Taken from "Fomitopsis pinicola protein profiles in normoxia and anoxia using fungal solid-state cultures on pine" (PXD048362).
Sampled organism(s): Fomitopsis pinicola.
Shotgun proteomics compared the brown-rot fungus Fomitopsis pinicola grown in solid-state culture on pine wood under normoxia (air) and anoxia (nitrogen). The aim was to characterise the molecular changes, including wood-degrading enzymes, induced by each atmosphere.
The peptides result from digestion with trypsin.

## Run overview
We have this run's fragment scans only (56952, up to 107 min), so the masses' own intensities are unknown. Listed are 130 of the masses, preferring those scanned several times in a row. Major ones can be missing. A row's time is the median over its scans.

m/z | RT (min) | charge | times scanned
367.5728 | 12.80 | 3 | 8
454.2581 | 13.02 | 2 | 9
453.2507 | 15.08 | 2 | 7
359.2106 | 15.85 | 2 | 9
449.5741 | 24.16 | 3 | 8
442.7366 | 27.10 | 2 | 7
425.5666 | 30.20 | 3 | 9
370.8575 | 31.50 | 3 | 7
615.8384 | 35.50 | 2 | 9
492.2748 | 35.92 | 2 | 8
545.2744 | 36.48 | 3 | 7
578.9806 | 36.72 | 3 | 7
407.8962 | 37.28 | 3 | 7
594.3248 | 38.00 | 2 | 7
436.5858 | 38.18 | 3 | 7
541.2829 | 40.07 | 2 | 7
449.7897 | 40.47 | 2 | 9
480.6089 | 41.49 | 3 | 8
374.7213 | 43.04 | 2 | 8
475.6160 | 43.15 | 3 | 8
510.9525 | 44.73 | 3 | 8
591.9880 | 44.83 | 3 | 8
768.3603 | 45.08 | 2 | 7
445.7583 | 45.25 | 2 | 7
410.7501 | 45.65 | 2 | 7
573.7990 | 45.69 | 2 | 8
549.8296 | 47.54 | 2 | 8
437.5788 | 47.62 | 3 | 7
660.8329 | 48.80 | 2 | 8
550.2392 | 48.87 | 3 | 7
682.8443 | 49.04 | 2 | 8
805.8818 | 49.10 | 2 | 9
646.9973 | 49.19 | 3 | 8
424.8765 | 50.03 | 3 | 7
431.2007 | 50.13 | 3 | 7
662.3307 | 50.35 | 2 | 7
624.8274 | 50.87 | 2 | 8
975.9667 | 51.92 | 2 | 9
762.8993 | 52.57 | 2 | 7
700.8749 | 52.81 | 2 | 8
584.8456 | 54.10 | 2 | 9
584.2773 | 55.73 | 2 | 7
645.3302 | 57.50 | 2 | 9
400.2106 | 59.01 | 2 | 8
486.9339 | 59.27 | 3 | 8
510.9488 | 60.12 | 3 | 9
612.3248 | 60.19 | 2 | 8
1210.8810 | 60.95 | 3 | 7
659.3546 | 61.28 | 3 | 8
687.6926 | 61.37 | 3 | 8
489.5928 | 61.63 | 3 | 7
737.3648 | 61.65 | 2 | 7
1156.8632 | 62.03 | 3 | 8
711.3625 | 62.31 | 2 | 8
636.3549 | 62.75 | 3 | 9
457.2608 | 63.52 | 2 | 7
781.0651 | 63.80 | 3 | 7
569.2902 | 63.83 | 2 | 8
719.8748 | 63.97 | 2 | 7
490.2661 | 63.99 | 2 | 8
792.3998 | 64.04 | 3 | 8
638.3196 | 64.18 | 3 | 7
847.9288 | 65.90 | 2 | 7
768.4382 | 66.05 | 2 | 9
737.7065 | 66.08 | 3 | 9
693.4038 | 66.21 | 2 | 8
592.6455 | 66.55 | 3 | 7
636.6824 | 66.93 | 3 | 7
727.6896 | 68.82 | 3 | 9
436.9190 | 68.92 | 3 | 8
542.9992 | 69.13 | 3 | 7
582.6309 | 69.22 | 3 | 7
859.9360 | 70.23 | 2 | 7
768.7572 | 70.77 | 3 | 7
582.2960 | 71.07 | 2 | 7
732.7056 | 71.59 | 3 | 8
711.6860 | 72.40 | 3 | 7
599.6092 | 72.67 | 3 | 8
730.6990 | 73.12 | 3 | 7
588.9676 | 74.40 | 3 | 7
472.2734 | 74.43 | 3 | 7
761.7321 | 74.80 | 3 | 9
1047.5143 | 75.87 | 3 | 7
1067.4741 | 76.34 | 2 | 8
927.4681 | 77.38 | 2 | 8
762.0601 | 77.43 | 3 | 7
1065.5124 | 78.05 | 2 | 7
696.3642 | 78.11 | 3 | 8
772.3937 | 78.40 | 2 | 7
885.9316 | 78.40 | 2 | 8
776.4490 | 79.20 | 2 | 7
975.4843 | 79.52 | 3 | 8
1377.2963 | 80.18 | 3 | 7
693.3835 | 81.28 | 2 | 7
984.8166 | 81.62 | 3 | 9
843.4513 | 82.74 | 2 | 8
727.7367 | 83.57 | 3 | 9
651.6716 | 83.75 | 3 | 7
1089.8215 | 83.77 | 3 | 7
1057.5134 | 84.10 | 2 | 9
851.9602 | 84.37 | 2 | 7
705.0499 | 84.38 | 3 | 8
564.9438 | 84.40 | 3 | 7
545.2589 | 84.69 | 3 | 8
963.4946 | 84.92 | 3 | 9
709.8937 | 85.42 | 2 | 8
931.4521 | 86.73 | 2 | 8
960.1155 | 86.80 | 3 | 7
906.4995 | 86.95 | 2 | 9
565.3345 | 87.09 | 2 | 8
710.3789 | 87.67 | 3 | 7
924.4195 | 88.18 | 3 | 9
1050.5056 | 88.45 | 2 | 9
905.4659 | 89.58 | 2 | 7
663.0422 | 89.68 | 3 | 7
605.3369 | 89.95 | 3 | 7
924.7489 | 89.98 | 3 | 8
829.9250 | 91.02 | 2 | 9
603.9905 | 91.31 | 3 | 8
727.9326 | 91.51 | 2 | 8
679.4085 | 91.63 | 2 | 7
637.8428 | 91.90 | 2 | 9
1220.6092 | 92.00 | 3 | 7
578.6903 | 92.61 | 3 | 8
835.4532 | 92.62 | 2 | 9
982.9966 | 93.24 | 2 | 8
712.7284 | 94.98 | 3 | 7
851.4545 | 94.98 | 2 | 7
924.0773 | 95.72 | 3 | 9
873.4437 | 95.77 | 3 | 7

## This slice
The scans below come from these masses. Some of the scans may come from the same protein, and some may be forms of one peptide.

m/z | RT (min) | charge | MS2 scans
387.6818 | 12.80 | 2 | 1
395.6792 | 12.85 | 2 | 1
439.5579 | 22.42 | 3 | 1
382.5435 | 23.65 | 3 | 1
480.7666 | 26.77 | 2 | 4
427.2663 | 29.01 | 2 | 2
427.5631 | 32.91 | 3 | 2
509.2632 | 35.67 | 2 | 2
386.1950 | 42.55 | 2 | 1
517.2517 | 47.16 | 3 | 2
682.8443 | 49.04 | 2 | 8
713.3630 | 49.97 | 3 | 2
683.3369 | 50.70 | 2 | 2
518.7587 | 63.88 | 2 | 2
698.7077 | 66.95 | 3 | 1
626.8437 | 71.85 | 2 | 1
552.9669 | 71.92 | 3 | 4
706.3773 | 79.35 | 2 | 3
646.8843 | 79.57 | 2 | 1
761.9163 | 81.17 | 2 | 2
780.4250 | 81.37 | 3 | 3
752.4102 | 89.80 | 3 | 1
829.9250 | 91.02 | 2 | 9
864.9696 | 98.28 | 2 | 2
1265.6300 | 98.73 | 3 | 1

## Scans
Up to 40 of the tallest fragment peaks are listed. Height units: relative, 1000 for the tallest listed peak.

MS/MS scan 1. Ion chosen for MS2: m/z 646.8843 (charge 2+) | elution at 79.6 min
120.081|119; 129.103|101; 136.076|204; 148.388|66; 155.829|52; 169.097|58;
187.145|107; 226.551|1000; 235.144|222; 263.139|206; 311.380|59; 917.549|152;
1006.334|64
Likeliest peptide: VYIPAIYVLNK
Assignment confidence: 60%
Explained peaks:
  917.549 y8
  263.139 b2
  129.103 y1-H2O
  235.144 a2
  136.076 immonium Y

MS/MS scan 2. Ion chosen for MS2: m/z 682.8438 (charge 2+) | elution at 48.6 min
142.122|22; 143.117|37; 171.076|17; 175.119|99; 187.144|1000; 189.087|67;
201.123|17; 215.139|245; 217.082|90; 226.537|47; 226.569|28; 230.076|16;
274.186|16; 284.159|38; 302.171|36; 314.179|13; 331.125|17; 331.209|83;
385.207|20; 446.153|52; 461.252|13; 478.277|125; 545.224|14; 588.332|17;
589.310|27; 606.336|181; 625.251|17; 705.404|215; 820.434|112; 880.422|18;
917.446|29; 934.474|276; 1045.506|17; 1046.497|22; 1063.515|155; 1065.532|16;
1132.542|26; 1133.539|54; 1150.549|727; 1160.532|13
Likeliest peptide: TLSENDVQFGVR
Assignment confidence: 99%
Explained peaks:
  175.119 y1
  274.186 y2
  331.209 y3
  478.277 y4
  606.336 y5
  705.404 y6
  820.434 y7
  934.474 y8
  1063.515 y9
  1150.549 y10
  215.139 b2
  302.171 b3
  314.179 y3-NH3
  461.252 y4-NH3
  589.310 y5-NH3
  917.446 y8-NH3
  1045.506 y9-H2O
  1046.497 y9-NH3
  1132.542 y10-H2O
  284.159 b3-H2O
  187.144 a2
  189.087 int(SE-CO)
  201.123 int(LS)
  217.082 int(SE)
  230.076 int(ND)
  331.125 int(SEN)
  446.153 int(SEND)

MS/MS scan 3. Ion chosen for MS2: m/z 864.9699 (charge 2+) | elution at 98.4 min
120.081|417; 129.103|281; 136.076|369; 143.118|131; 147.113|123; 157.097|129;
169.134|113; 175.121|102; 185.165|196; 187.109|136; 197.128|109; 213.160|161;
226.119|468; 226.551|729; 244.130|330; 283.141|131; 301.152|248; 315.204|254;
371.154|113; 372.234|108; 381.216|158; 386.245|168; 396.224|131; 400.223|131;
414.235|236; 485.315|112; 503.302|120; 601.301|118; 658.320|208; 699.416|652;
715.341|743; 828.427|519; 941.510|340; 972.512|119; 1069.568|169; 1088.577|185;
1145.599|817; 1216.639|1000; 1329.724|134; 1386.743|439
Likeliest peptide: VSGVGIAGFILGGGYSFK
Assignment confidence: 99%
Explained peaks:
  147.113 y1
  381.216 y3
  601.301 y5
  658.320 y6
  715.341 y7
  828.427 y8
  941.510 y9
  1088.577 y10
  1145.599 y11
  1216.639 y12
  1329.724 y13
  1386.743 y14
  187.109 b2
  244.130 b3
  400.223 b5
  129.103 y1-H2O
  226.119 b3-H2O
  157.097 int(GV)
  301.152 int(SGVG)
  120.081 immonium F
  136.076 immonium Y

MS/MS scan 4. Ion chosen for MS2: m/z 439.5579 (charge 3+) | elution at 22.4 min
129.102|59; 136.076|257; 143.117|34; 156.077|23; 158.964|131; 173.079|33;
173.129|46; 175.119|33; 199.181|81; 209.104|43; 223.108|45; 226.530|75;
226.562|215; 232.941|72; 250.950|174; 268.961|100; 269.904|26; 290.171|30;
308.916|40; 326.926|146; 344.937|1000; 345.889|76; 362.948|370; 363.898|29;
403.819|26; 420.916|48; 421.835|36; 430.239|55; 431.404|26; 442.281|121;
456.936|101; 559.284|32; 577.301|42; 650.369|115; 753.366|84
Likeliest peptide: YSSLIGHESPAR
Assignment confidence: 90%
Explained peaks:
  175.119 y1
  430.239 y4
  559.284 y5
  753.366 y7
  577.301 y11^2
  223.108 a2
  136.076 immonium Y

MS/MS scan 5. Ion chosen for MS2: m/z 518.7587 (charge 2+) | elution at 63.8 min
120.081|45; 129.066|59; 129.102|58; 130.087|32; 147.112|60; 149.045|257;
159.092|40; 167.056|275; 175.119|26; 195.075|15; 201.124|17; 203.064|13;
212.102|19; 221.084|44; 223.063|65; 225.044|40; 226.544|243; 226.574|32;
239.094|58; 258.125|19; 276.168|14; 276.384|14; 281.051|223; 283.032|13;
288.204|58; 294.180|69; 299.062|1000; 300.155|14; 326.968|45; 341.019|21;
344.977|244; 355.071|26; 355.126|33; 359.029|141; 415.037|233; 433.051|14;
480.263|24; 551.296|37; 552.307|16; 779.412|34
Likeliest peptide: EQDLAWFK
Assignment confidence: 90%
Explained peaks:
  147.112 y1
  294.180 y2
  480.263 y3
  551.296 y4
  779.412 y6
  129.102 y1-H2O
  130.087 y1-NH3
  276.168 y2-H2O
  355.126 b3-H2O
  120.081 immonium F
  159.092 immonium W

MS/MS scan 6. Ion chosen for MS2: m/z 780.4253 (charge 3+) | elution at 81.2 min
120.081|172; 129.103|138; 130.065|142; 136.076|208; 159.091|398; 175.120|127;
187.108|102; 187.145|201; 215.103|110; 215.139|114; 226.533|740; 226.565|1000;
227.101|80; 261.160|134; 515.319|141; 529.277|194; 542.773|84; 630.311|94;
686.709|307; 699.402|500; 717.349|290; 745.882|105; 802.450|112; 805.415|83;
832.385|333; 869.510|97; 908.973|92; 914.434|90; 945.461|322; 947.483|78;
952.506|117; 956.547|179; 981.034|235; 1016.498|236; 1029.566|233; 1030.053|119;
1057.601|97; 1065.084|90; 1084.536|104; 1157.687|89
Likeliest peptide: IFAPNGGEQLGVVTSGIPSPTLGK
Assignment confidence: 90%
Explained peaks:
  515.319 y5
  699.402 y7
  869.510 y9
  956.547 y10
  1057.601 y11
  261.160 b2
  914.434 b9
  1084.536 b11
  129.103 y1-H2O
  187.108 y2-NH3
  120.081 immonium F

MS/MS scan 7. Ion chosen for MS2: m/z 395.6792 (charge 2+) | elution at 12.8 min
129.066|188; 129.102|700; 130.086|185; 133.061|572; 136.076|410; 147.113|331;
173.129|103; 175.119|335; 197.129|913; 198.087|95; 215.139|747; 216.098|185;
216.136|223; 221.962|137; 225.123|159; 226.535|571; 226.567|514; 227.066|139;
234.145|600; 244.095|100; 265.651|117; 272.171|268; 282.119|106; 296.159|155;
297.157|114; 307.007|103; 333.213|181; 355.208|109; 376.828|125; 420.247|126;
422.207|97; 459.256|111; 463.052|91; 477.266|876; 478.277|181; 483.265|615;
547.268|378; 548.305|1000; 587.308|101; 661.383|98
Likeliest peptide: DQGAM[Oxidation]PR
Assignment confidence: 90%
Explained peaks:
  175.119 y1
  272.171 y2
  547.268 y5
  244.095 b2
  355.208 y3-CH4SO
  483.265 y5-CH4SO
  227.066 b2-NH3
  216.098 a2

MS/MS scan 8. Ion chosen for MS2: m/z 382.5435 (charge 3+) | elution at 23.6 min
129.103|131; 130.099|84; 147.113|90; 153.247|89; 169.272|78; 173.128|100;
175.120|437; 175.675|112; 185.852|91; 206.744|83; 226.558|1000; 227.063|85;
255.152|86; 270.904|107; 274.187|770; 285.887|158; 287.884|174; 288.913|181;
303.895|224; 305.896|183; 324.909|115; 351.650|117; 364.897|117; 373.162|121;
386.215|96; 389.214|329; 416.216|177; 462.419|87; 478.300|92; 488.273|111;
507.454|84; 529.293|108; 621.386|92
Likeliest peptide: KGTELEVDVR
Assignment confidence: 99%
Explained peaks:
  175.120 y1
  274.187 y2
  389.214 y3
  488.273 y4
  416.216 b4
  529.293 b5

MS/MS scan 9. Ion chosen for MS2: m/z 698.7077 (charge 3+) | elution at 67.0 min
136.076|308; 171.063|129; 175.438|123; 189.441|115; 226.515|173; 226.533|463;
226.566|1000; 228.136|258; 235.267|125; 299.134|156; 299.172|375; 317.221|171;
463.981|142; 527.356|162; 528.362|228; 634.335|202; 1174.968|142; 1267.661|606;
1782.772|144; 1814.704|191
Likeliest peptide: GGIAITNTVPLTSIDHDEIK
Assignment confidence: 60%
Explained peaks:
  1267.661 y11
  634.335 y11^2
  228.136 b3
  299.172 b4

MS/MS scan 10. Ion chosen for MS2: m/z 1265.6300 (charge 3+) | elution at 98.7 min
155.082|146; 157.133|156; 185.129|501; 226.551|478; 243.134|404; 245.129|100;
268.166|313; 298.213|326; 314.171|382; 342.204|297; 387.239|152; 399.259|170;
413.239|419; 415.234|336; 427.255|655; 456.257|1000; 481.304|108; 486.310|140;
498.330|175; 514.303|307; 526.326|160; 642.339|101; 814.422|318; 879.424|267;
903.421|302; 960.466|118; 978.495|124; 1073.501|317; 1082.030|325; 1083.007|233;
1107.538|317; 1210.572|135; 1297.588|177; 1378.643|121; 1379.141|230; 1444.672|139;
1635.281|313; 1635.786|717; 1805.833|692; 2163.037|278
Likeliest peptide: LALEVPGLFVSYDVEPFLPTYFSHGSDTAWPPSR
Assignment confidence: 90%
Explained peaks:
  456.257 y4
  642.339 y5
  814.422 y7
  1073.501 y10
  1210.572 y11
  1297.588 y12
  1444.672 y13
  1805.833 y16
  903.421 y16^2
  2163.037 y19
  1082.030 y19^2
  1378.643 y24^2
  1635.281 y29^2
  185.129 b2
  298.213 b3
  427.255 b4
  526.326 b5
  245.129 y2-NH3
  157.133 a2
  399.259 a4
  498.330 a5
  155.082 int(PG)
  243.134 int(LE)
  268.166 int(PGL)
  314.171 int(ALE)
  342.204 int(LEV)
  413.239 int(ALEV)
  415.234 int(PGLF)
  514.303 int(PGLFV)
  1379.141 y24^2 isotope
  1635.786 y29^2 isotope

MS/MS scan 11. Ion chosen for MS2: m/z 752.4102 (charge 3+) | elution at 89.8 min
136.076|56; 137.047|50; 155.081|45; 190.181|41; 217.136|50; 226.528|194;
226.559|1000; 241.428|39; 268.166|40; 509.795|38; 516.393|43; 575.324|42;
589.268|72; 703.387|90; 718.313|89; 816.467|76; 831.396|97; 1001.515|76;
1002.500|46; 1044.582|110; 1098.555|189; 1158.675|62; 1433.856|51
Likeliest peptide: VHGAPIQILDLPGIIEGANDGR
Assignment confidence: 90%
Explained peaks:
  589.268 y6
  718.313 y7
  831.396 y8
  1001.515 y10
  1098.555 y11
  575.324 b6
  703.387 b7
  816.467 b8
  1044.582 b10
  268.166 int(LPG)

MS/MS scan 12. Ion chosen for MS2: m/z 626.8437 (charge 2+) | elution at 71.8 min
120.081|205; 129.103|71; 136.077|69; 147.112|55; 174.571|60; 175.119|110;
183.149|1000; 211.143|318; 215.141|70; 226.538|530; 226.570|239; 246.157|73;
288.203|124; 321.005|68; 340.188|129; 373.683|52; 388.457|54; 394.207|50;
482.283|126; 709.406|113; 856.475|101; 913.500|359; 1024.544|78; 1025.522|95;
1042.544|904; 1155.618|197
Likeliest peptide: PLEGFNLHVAR
Assignment confidence: 50%
Competing matches: PIEGFNLHVAR (confidence 50%)
The I/L forms fit the peaks equally well.
Explained peaks (top candidate):
  175.119 y1
  246.157 y2
  482.283 y4
  709.406 y6
  856.475 y7
  913.500 y8
  1042.544 y9
  1155.618 y10
  211.143 b2
  340.188 b3
  1024.544 y9-H2O
  1025.522 y9-NH3
  183.149 a2
  120.081 immonium F

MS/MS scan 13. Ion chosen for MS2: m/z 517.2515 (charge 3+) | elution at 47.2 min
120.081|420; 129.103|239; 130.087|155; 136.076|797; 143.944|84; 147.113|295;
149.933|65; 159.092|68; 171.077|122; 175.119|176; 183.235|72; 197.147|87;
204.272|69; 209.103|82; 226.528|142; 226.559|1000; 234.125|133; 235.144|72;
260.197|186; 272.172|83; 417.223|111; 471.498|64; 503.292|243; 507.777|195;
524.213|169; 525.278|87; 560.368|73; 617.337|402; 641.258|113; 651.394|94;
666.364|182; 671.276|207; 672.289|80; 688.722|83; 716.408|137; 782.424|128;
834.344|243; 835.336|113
Likeliest peptide: HAEDAFYVVTNAGR
Assignment confidence: 99%
Explained peaks:
  175.119 y1
  417.223 y4
  617.337 y6
  716.408 y7
  209.103 b2
  524.213 b5
  671.276 b6
  834.344 b7
  120.081 immonium F
  136.076 immonium Y

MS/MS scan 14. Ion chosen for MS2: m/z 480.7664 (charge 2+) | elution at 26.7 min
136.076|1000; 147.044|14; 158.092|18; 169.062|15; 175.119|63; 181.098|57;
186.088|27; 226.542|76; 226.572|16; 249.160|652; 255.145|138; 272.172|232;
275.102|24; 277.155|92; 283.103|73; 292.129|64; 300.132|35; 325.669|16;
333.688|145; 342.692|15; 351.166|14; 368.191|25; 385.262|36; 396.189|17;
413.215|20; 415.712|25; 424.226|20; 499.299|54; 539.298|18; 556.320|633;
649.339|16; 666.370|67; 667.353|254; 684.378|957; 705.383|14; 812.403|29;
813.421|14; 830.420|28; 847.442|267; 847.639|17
Likeliest peptide: LYQGNLPR
Assignment confidence: 99%
Explained peaks:
  175.119 y1
  272.172 y2
  499.299 y4
  556.320 y5
  684.378 y6
  342.692 y6^2
  847.442 y7
  424.226 y7^2
  277.155 b2
  158.092 y1-NH3
  255.145 y2-NH3
  539.298 y5-NH3
  667.353 y6-NH3
  830.420 y7-NH3
  415.712 y7-NH3^2
  249.160 a2
  186.088 int(QG)
  292.129 int(YQ)
  300.132 int(QGN)
  413.215 int(QGNL)
  136.076 immonium Y

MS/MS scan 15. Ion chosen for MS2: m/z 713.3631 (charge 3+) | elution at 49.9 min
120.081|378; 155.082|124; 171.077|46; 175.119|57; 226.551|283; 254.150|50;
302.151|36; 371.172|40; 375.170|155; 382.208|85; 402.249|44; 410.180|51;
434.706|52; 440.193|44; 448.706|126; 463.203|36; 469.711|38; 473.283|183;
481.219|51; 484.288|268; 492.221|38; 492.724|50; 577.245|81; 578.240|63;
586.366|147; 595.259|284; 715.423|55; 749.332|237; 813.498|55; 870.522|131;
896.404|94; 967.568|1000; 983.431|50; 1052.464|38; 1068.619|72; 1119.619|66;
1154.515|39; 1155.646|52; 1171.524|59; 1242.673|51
Likeliest peptide: GGGHTANPGFSSTPGVQIALNR
Assignment confidence: 99%
Explained peaks:
  175.119 y1
  402.249 y3
  473.283 y4
  586.366 y5
  813.498 y7
  870.522 y8
  967.568 y9
  484.288 y9^2
  1068.619 y10
  1155.646 y11
  1242.673 y12
  410.180 b5
  481.219 b6
  595.259 b7
  749.332 b9
  375.170 b9^2
  896.404 b10
  448.706 b10^2
  983.431 b11
  492.221 b11^2
  1171.524 b13
  463.203 b6-H2O
  577.245 b7-H2O
  578.240 b7-NH3
  440.193 b10-NH3^2
  1052.464 b12-H2O
  155.082 int(PG)
  254.150 int(PGV)
  302.151 int(PGF)
  382.208 int(PGVQ)
  120.081 immonium F

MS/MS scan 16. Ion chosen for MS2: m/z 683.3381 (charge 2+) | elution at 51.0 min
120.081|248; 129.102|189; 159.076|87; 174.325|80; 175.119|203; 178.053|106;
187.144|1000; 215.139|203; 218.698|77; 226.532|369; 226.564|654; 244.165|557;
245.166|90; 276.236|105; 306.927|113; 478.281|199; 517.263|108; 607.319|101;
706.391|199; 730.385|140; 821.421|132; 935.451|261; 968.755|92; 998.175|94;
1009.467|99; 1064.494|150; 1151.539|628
Compared with scan 2, the neutral mass is about 0.99 Da heavier. Recurring here: scan 2's b2, y1 and y4. Moved by the same mass: that scan's y5 to 607.319, y6 to 706.391, y7 to 821.421, y8 to 935.451, y9 to 1064.494.
Likeliest peptide: TLSENDVQ[Deamidated]FGVR
Assignment confidence: 99%
Explained peaks:
  175.119 y1
  478.281 y4
  607.319 y5
  706.391 y6
  821.421 y7
  935.451 y8
  1064.494 y9
  1151.539 y10
  215.139 b2
  187.144 a2
  120.081 immonium F

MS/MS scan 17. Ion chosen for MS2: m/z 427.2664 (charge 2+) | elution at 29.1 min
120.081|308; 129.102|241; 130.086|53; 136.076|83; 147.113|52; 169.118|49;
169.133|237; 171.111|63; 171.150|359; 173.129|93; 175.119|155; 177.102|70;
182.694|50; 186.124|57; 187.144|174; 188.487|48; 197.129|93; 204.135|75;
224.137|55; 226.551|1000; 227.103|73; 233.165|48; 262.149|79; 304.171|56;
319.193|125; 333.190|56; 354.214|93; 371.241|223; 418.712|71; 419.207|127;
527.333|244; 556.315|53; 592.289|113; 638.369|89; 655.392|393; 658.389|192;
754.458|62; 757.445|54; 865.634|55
Likeliest peptide: VVQGVPRV
Assignment confidence: 98%
Explained peaks:
  371.241 y3
  527.333 y5
  655.392 y6
  754.458 y7
  354.214 y3-NH3
  638.369 y6-NH3
  171.150 a2

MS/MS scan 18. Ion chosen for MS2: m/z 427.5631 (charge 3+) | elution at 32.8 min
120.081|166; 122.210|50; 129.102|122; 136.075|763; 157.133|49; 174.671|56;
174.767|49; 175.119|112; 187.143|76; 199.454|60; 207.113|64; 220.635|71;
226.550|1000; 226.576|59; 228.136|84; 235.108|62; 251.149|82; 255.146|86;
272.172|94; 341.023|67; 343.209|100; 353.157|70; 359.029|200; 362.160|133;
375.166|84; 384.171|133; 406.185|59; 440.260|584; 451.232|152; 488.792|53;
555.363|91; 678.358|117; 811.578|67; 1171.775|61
Likeliest peptide: HLAELNYPAPR
Assignment confidence: 99%
Explained peaks:
  175.119 y1
  272.172 y2
  343.209 y3
  440.260 y4
  220.635 y4^2
  251.149 b2
  451.232 b4
  678.358 b6
  255.146 y2-NH3
  228.136 int(LN)
  375.166 int(NYP)
  136.075 immonium Y

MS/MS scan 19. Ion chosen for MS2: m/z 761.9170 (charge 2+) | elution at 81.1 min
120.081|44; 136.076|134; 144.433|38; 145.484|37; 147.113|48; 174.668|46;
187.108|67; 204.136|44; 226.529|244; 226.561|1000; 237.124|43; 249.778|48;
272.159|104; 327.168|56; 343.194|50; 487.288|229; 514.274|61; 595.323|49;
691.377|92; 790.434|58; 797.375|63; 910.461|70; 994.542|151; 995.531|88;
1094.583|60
Likeliest peptide: TGIASVGFVGFPSVGK
Assignment confidence: 99%
Explained peaks:
  147.113 y1
  204.136 y2
  487.288 y5
  691.377 y7
  790.434 y8
  994.542 y10
  272.159 b3
  343.194 b4
  187.108 y2-NH3
  120.081 immonium F

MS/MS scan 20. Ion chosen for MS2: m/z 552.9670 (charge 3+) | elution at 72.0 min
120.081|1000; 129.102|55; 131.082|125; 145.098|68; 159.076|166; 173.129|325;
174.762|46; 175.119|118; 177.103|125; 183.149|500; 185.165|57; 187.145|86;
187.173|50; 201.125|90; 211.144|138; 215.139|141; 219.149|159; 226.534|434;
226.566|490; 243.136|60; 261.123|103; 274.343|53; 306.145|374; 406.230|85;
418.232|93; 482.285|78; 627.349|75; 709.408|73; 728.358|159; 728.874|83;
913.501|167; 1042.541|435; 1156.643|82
Likeliest peptide: SAFVPIEGFNLHVAR
Assignment confidence: 75%
Competing matches: SAFVPLEGFNLHVAR (confidence 25%)
The I/L forms fit the peaks equally well.
Explained peaks (top candidate):
  175.119 y1
  482.285 y4
  709.408 y6
  913.501 y8
  1042.541 y9
  159.076 b2
  306.145 b3
  131.082 a2
  183.149 int(PI-CO)
  211.144 int(PI)
  215.139 int(IE-CO)
  243.136 int(IE)
  120.081 immonium F

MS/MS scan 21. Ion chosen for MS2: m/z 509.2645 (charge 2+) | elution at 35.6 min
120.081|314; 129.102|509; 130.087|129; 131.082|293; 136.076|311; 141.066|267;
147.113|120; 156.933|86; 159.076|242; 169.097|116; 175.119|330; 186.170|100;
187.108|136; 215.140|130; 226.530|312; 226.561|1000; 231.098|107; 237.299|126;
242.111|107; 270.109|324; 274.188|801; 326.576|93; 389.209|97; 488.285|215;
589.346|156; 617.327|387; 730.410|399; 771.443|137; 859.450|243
Relative to scan 8, the neutral mass is about 128.09 Da lighter. Shared peaks include scan 8's y1, y2 and y4.
Likeliest peptide: GTELEVDVR
Assignment confidence: 99%
Explained peaks:
  175.119 y1
  274.188 y2
  488.285 y4
  617.327 y5
  730.410 y6
  859.450 y7
  159.076 b2
  141.066 b2-H2O
  270.109 b3-H2O
  131.082 a2
  231.098 int(TE)

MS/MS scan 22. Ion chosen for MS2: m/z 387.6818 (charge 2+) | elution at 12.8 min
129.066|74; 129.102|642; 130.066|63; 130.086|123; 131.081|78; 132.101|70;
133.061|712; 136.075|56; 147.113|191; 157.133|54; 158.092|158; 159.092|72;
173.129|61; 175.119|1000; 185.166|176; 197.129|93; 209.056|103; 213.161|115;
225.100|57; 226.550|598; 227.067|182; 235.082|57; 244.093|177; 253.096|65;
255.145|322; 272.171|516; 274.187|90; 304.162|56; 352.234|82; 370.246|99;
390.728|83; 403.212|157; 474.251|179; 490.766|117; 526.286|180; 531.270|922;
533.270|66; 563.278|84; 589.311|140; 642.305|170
Against scan 7, the neutral mass is about 15.99 Da lighter. The peaks in common include that scan's b2, y1 and y2. Shifted by that mass: that scan's y5 to 531.270.
Likeliest peptide: DQGAMPR
Assignment confidence: 99%
Explained peaks:
  175.119 y1
  272.171 y2
  403.212 y3
  474.251 y4
  531.270 y5
  244.093 b2
  158.092 y1-NH3
  255.145 y2-NH3
  642.305 y6-NH3
  227.067 b2-NH3
  129.066 int(GA)

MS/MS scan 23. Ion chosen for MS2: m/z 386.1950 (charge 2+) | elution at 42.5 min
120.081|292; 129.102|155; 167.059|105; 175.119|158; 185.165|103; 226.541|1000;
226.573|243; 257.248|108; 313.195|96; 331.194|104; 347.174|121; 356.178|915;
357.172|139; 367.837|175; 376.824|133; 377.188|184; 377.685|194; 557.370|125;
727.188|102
Likeliest peptide: none found

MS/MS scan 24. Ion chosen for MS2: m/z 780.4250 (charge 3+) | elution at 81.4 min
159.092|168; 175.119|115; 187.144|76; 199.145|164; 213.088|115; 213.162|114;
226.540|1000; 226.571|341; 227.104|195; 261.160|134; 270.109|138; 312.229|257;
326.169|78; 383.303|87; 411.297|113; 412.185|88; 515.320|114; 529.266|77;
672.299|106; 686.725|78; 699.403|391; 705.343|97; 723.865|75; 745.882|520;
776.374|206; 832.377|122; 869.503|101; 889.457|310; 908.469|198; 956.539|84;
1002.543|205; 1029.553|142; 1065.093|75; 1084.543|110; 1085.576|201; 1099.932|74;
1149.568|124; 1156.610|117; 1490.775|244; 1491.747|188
The same precursor as scan 6 and at about the same time. The peaks in common include that scan's b2, b11, y5, y7, y9 and y10.
Likeliest peptide: IFAPNGGEQLGVVTSGIPSPTLGK
Assignment confidence: 90%
Explained peaks:
  515.320 y5
  699.403 y7
  869.503 y9
  956.539 y10
  261.160 b2
  1084.543 b11
Probable second peptide in the scan: DPGAAM[Oxidation]IIAELC[Carbamidomethyl]QR, 2+, precursor 780.88. Ions: y1 175.119, b2 213.088, b3 270.109, b5 412.185, b7 672.299, y6 776.374, y7 889.457, y8 1002.543, y9 1149.568

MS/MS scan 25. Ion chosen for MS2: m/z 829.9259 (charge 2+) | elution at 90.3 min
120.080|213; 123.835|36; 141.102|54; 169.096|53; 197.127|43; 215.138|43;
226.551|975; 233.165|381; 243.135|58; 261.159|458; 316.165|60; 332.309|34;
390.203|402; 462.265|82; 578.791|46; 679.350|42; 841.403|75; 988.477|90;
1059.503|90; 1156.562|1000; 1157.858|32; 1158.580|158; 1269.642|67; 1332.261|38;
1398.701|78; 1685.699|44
Likeliest peptide: FLEIPAFYTDVSTR
Assignment confidence: 99%
Explained peaks:
  462.265 y4
  841.403 y7
  988.477 y8
  1059.503 y9
  1156.562 y10
  578.791 y10^2
  1269.642 y11
  1398.701 y12
  261.159 b2
  390.203 b3
  233.165 a2
  141.102 int(PA-CO)
  169.096 int(PA)
  215.138 int(LE-CO)
  243.135 int(LE)
  316.165 int(PAF)
  120.080 immonium F

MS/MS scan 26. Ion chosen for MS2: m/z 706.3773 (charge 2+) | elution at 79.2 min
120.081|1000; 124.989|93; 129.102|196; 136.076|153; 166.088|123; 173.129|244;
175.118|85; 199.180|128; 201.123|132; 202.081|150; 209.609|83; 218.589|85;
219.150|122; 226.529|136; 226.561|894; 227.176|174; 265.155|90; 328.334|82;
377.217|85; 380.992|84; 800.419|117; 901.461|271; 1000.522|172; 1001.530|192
Likeliest peptide: TVSKLEDQVFVF
Assignment confidence: 90%
Explained peaks:
  166.088 y1
  265.155 y2
  201.123 b2
  901.461 b8
  1000.522 b9
  173.129 a2
  120.081 immonium F
  1001.530 b9 isotope

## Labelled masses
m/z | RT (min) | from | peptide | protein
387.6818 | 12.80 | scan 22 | DQGAMPR | Protein PNS1 (S8DKN4)
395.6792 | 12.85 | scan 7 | DQGAM[Oxidation]PR | Protein PNS1 (S8DKN4)
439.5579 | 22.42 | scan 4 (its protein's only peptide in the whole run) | YSSLIGHESPAR | Glycosyltransferase family 69 protein (S8DSY7) (rests on one peptide)
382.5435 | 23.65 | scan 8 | KGTELEVDVR | Aminomethyltransferase (S8F7U3)
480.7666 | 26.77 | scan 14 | LYQGNLPR | FAD-binding PCMH-type domain-containing protein (S8E0Q3)
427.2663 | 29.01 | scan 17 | VVQGVPRV | Protein PNS1 (S8DKN4)
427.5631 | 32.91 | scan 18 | HLAELNYPAPR | NADH-cytochrome b5 reductase (S8EGN9)
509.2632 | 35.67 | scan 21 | GTELEVDVR | Aminomethyltransferase (S8F7U3)
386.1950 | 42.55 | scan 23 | unlabelled | -
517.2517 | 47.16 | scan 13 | HAEDAFYVVTNAGR | Aminomethyltransferase (S8F7U3)
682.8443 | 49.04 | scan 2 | TLSENDVQFGVR | FAD-binding PCMH-type domain-containing protein (S8E0Q3)
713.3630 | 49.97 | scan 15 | GGGHTANPGFSSTPGVQIALNR | FAD-binding PCMH-type domain-containing protein (S8E0Q3)
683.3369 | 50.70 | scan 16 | TLSENDVQ[Deamidated]FGVR | FAD-binding PCMH-type domain-containing protein (S8E0Q3)
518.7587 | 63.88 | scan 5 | EQDLAWFK | Aminomethyltransferase (S8F7U3)
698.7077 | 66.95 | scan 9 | GGIAITNTVPLTSIDHDEIK (uncertain) | Developmentally regulated GTP binding protein 1 (S8FNB8), if the peptide is right
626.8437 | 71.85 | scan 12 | PLEGFNLHVAR (I or L uncertain) | Aminomethyltransferase (S8F7U3)
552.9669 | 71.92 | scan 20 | SAFVPIEGFNLHVAR (I or L uncertain) | Aminomethyltransferase (S8F7U3)
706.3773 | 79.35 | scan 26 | TVSKLEDQVFVF | NADH-cytochrome b5 reductase (S8EGN9)
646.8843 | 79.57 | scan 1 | VYIPAIYVLNK (uncertain) | Developmentally regulated GTP binding protein 1 (S8FNB8), if the peptide is right
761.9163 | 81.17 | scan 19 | TGIASVGFVGFPSVGK | Developmentally regulated GTP binding protein 1 (S8FNB8)
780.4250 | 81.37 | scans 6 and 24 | IFAPNGGEQLGVVTSGIPSPTLGK | Aminomethyltransferase (S8F7U3)
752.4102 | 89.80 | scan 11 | VHGAPIQILDLPGIIEGANDGR | Developmentally regulated GTP binding protein 1 (S8FNB8)
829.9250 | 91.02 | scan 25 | FLEIPAFYTDVSTR | FAD-binding PCMH-type domain-containing protein (S8E0Q3)
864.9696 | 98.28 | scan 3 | VSGVGIAGFILGGGYSFK | FAD-binding PCMH-type domain-containing protein (S8E0Q3)
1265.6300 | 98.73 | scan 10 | LALEVPGLFVSYDVEPFLPTYFSHGSDTAWPPSR | FAD-binding PCMH-type domain-containing protein (S8E0Q3)

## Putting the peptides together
- Scans 2, 3, 10, 14, 15, 16 and 25: 6 peptides of FAD-binding PCMH-type domain-containing protein (FOMPIDRAFT_83615, S8E0Q3, Fomitopsis schrenkii). These scans cover residues 83-116, 156-173, 298-311, 359-392 and 455-462 of its 484 residues.
- Scans 5, 6, 8, 12, 13, 20, 21 and 24: 7 peptides of Aminomethyltransferase (FOMPIDRAFT_1026007, S8F7U3, Fomitopsis schrenkii). These scans cover residues 88-101, 103-110, 165-179, 292-315 and 329-338 of its 360 residues.
- Scans 7, 17 and 22: 2 peptides of Protein PNS1 (FOMPIDRAFT_1153435, S8DKN4, Fomitopsis schrenkii). These scans cover residues 291-297 and 503-510 of its 510 residues.
- Scans 11 and 19: 2 peptides of Developmentally regulated GTP binding protein 1 (FOMPIDRAFT_89436, S8FNB8, Fomitopsis schrenkii). These scans cover residues 61-76 and 107-128 of its 368 residues. Scans 1 and 9 may belong here too.
- Scans 18 and 26: 2 peptides of NADH-cytochrome b5 reductase (FOMPIDRAFT_1021945, S8EGN9, Fomitopsis schrenkii). These scans cover residues 277-299 of its 299 residues.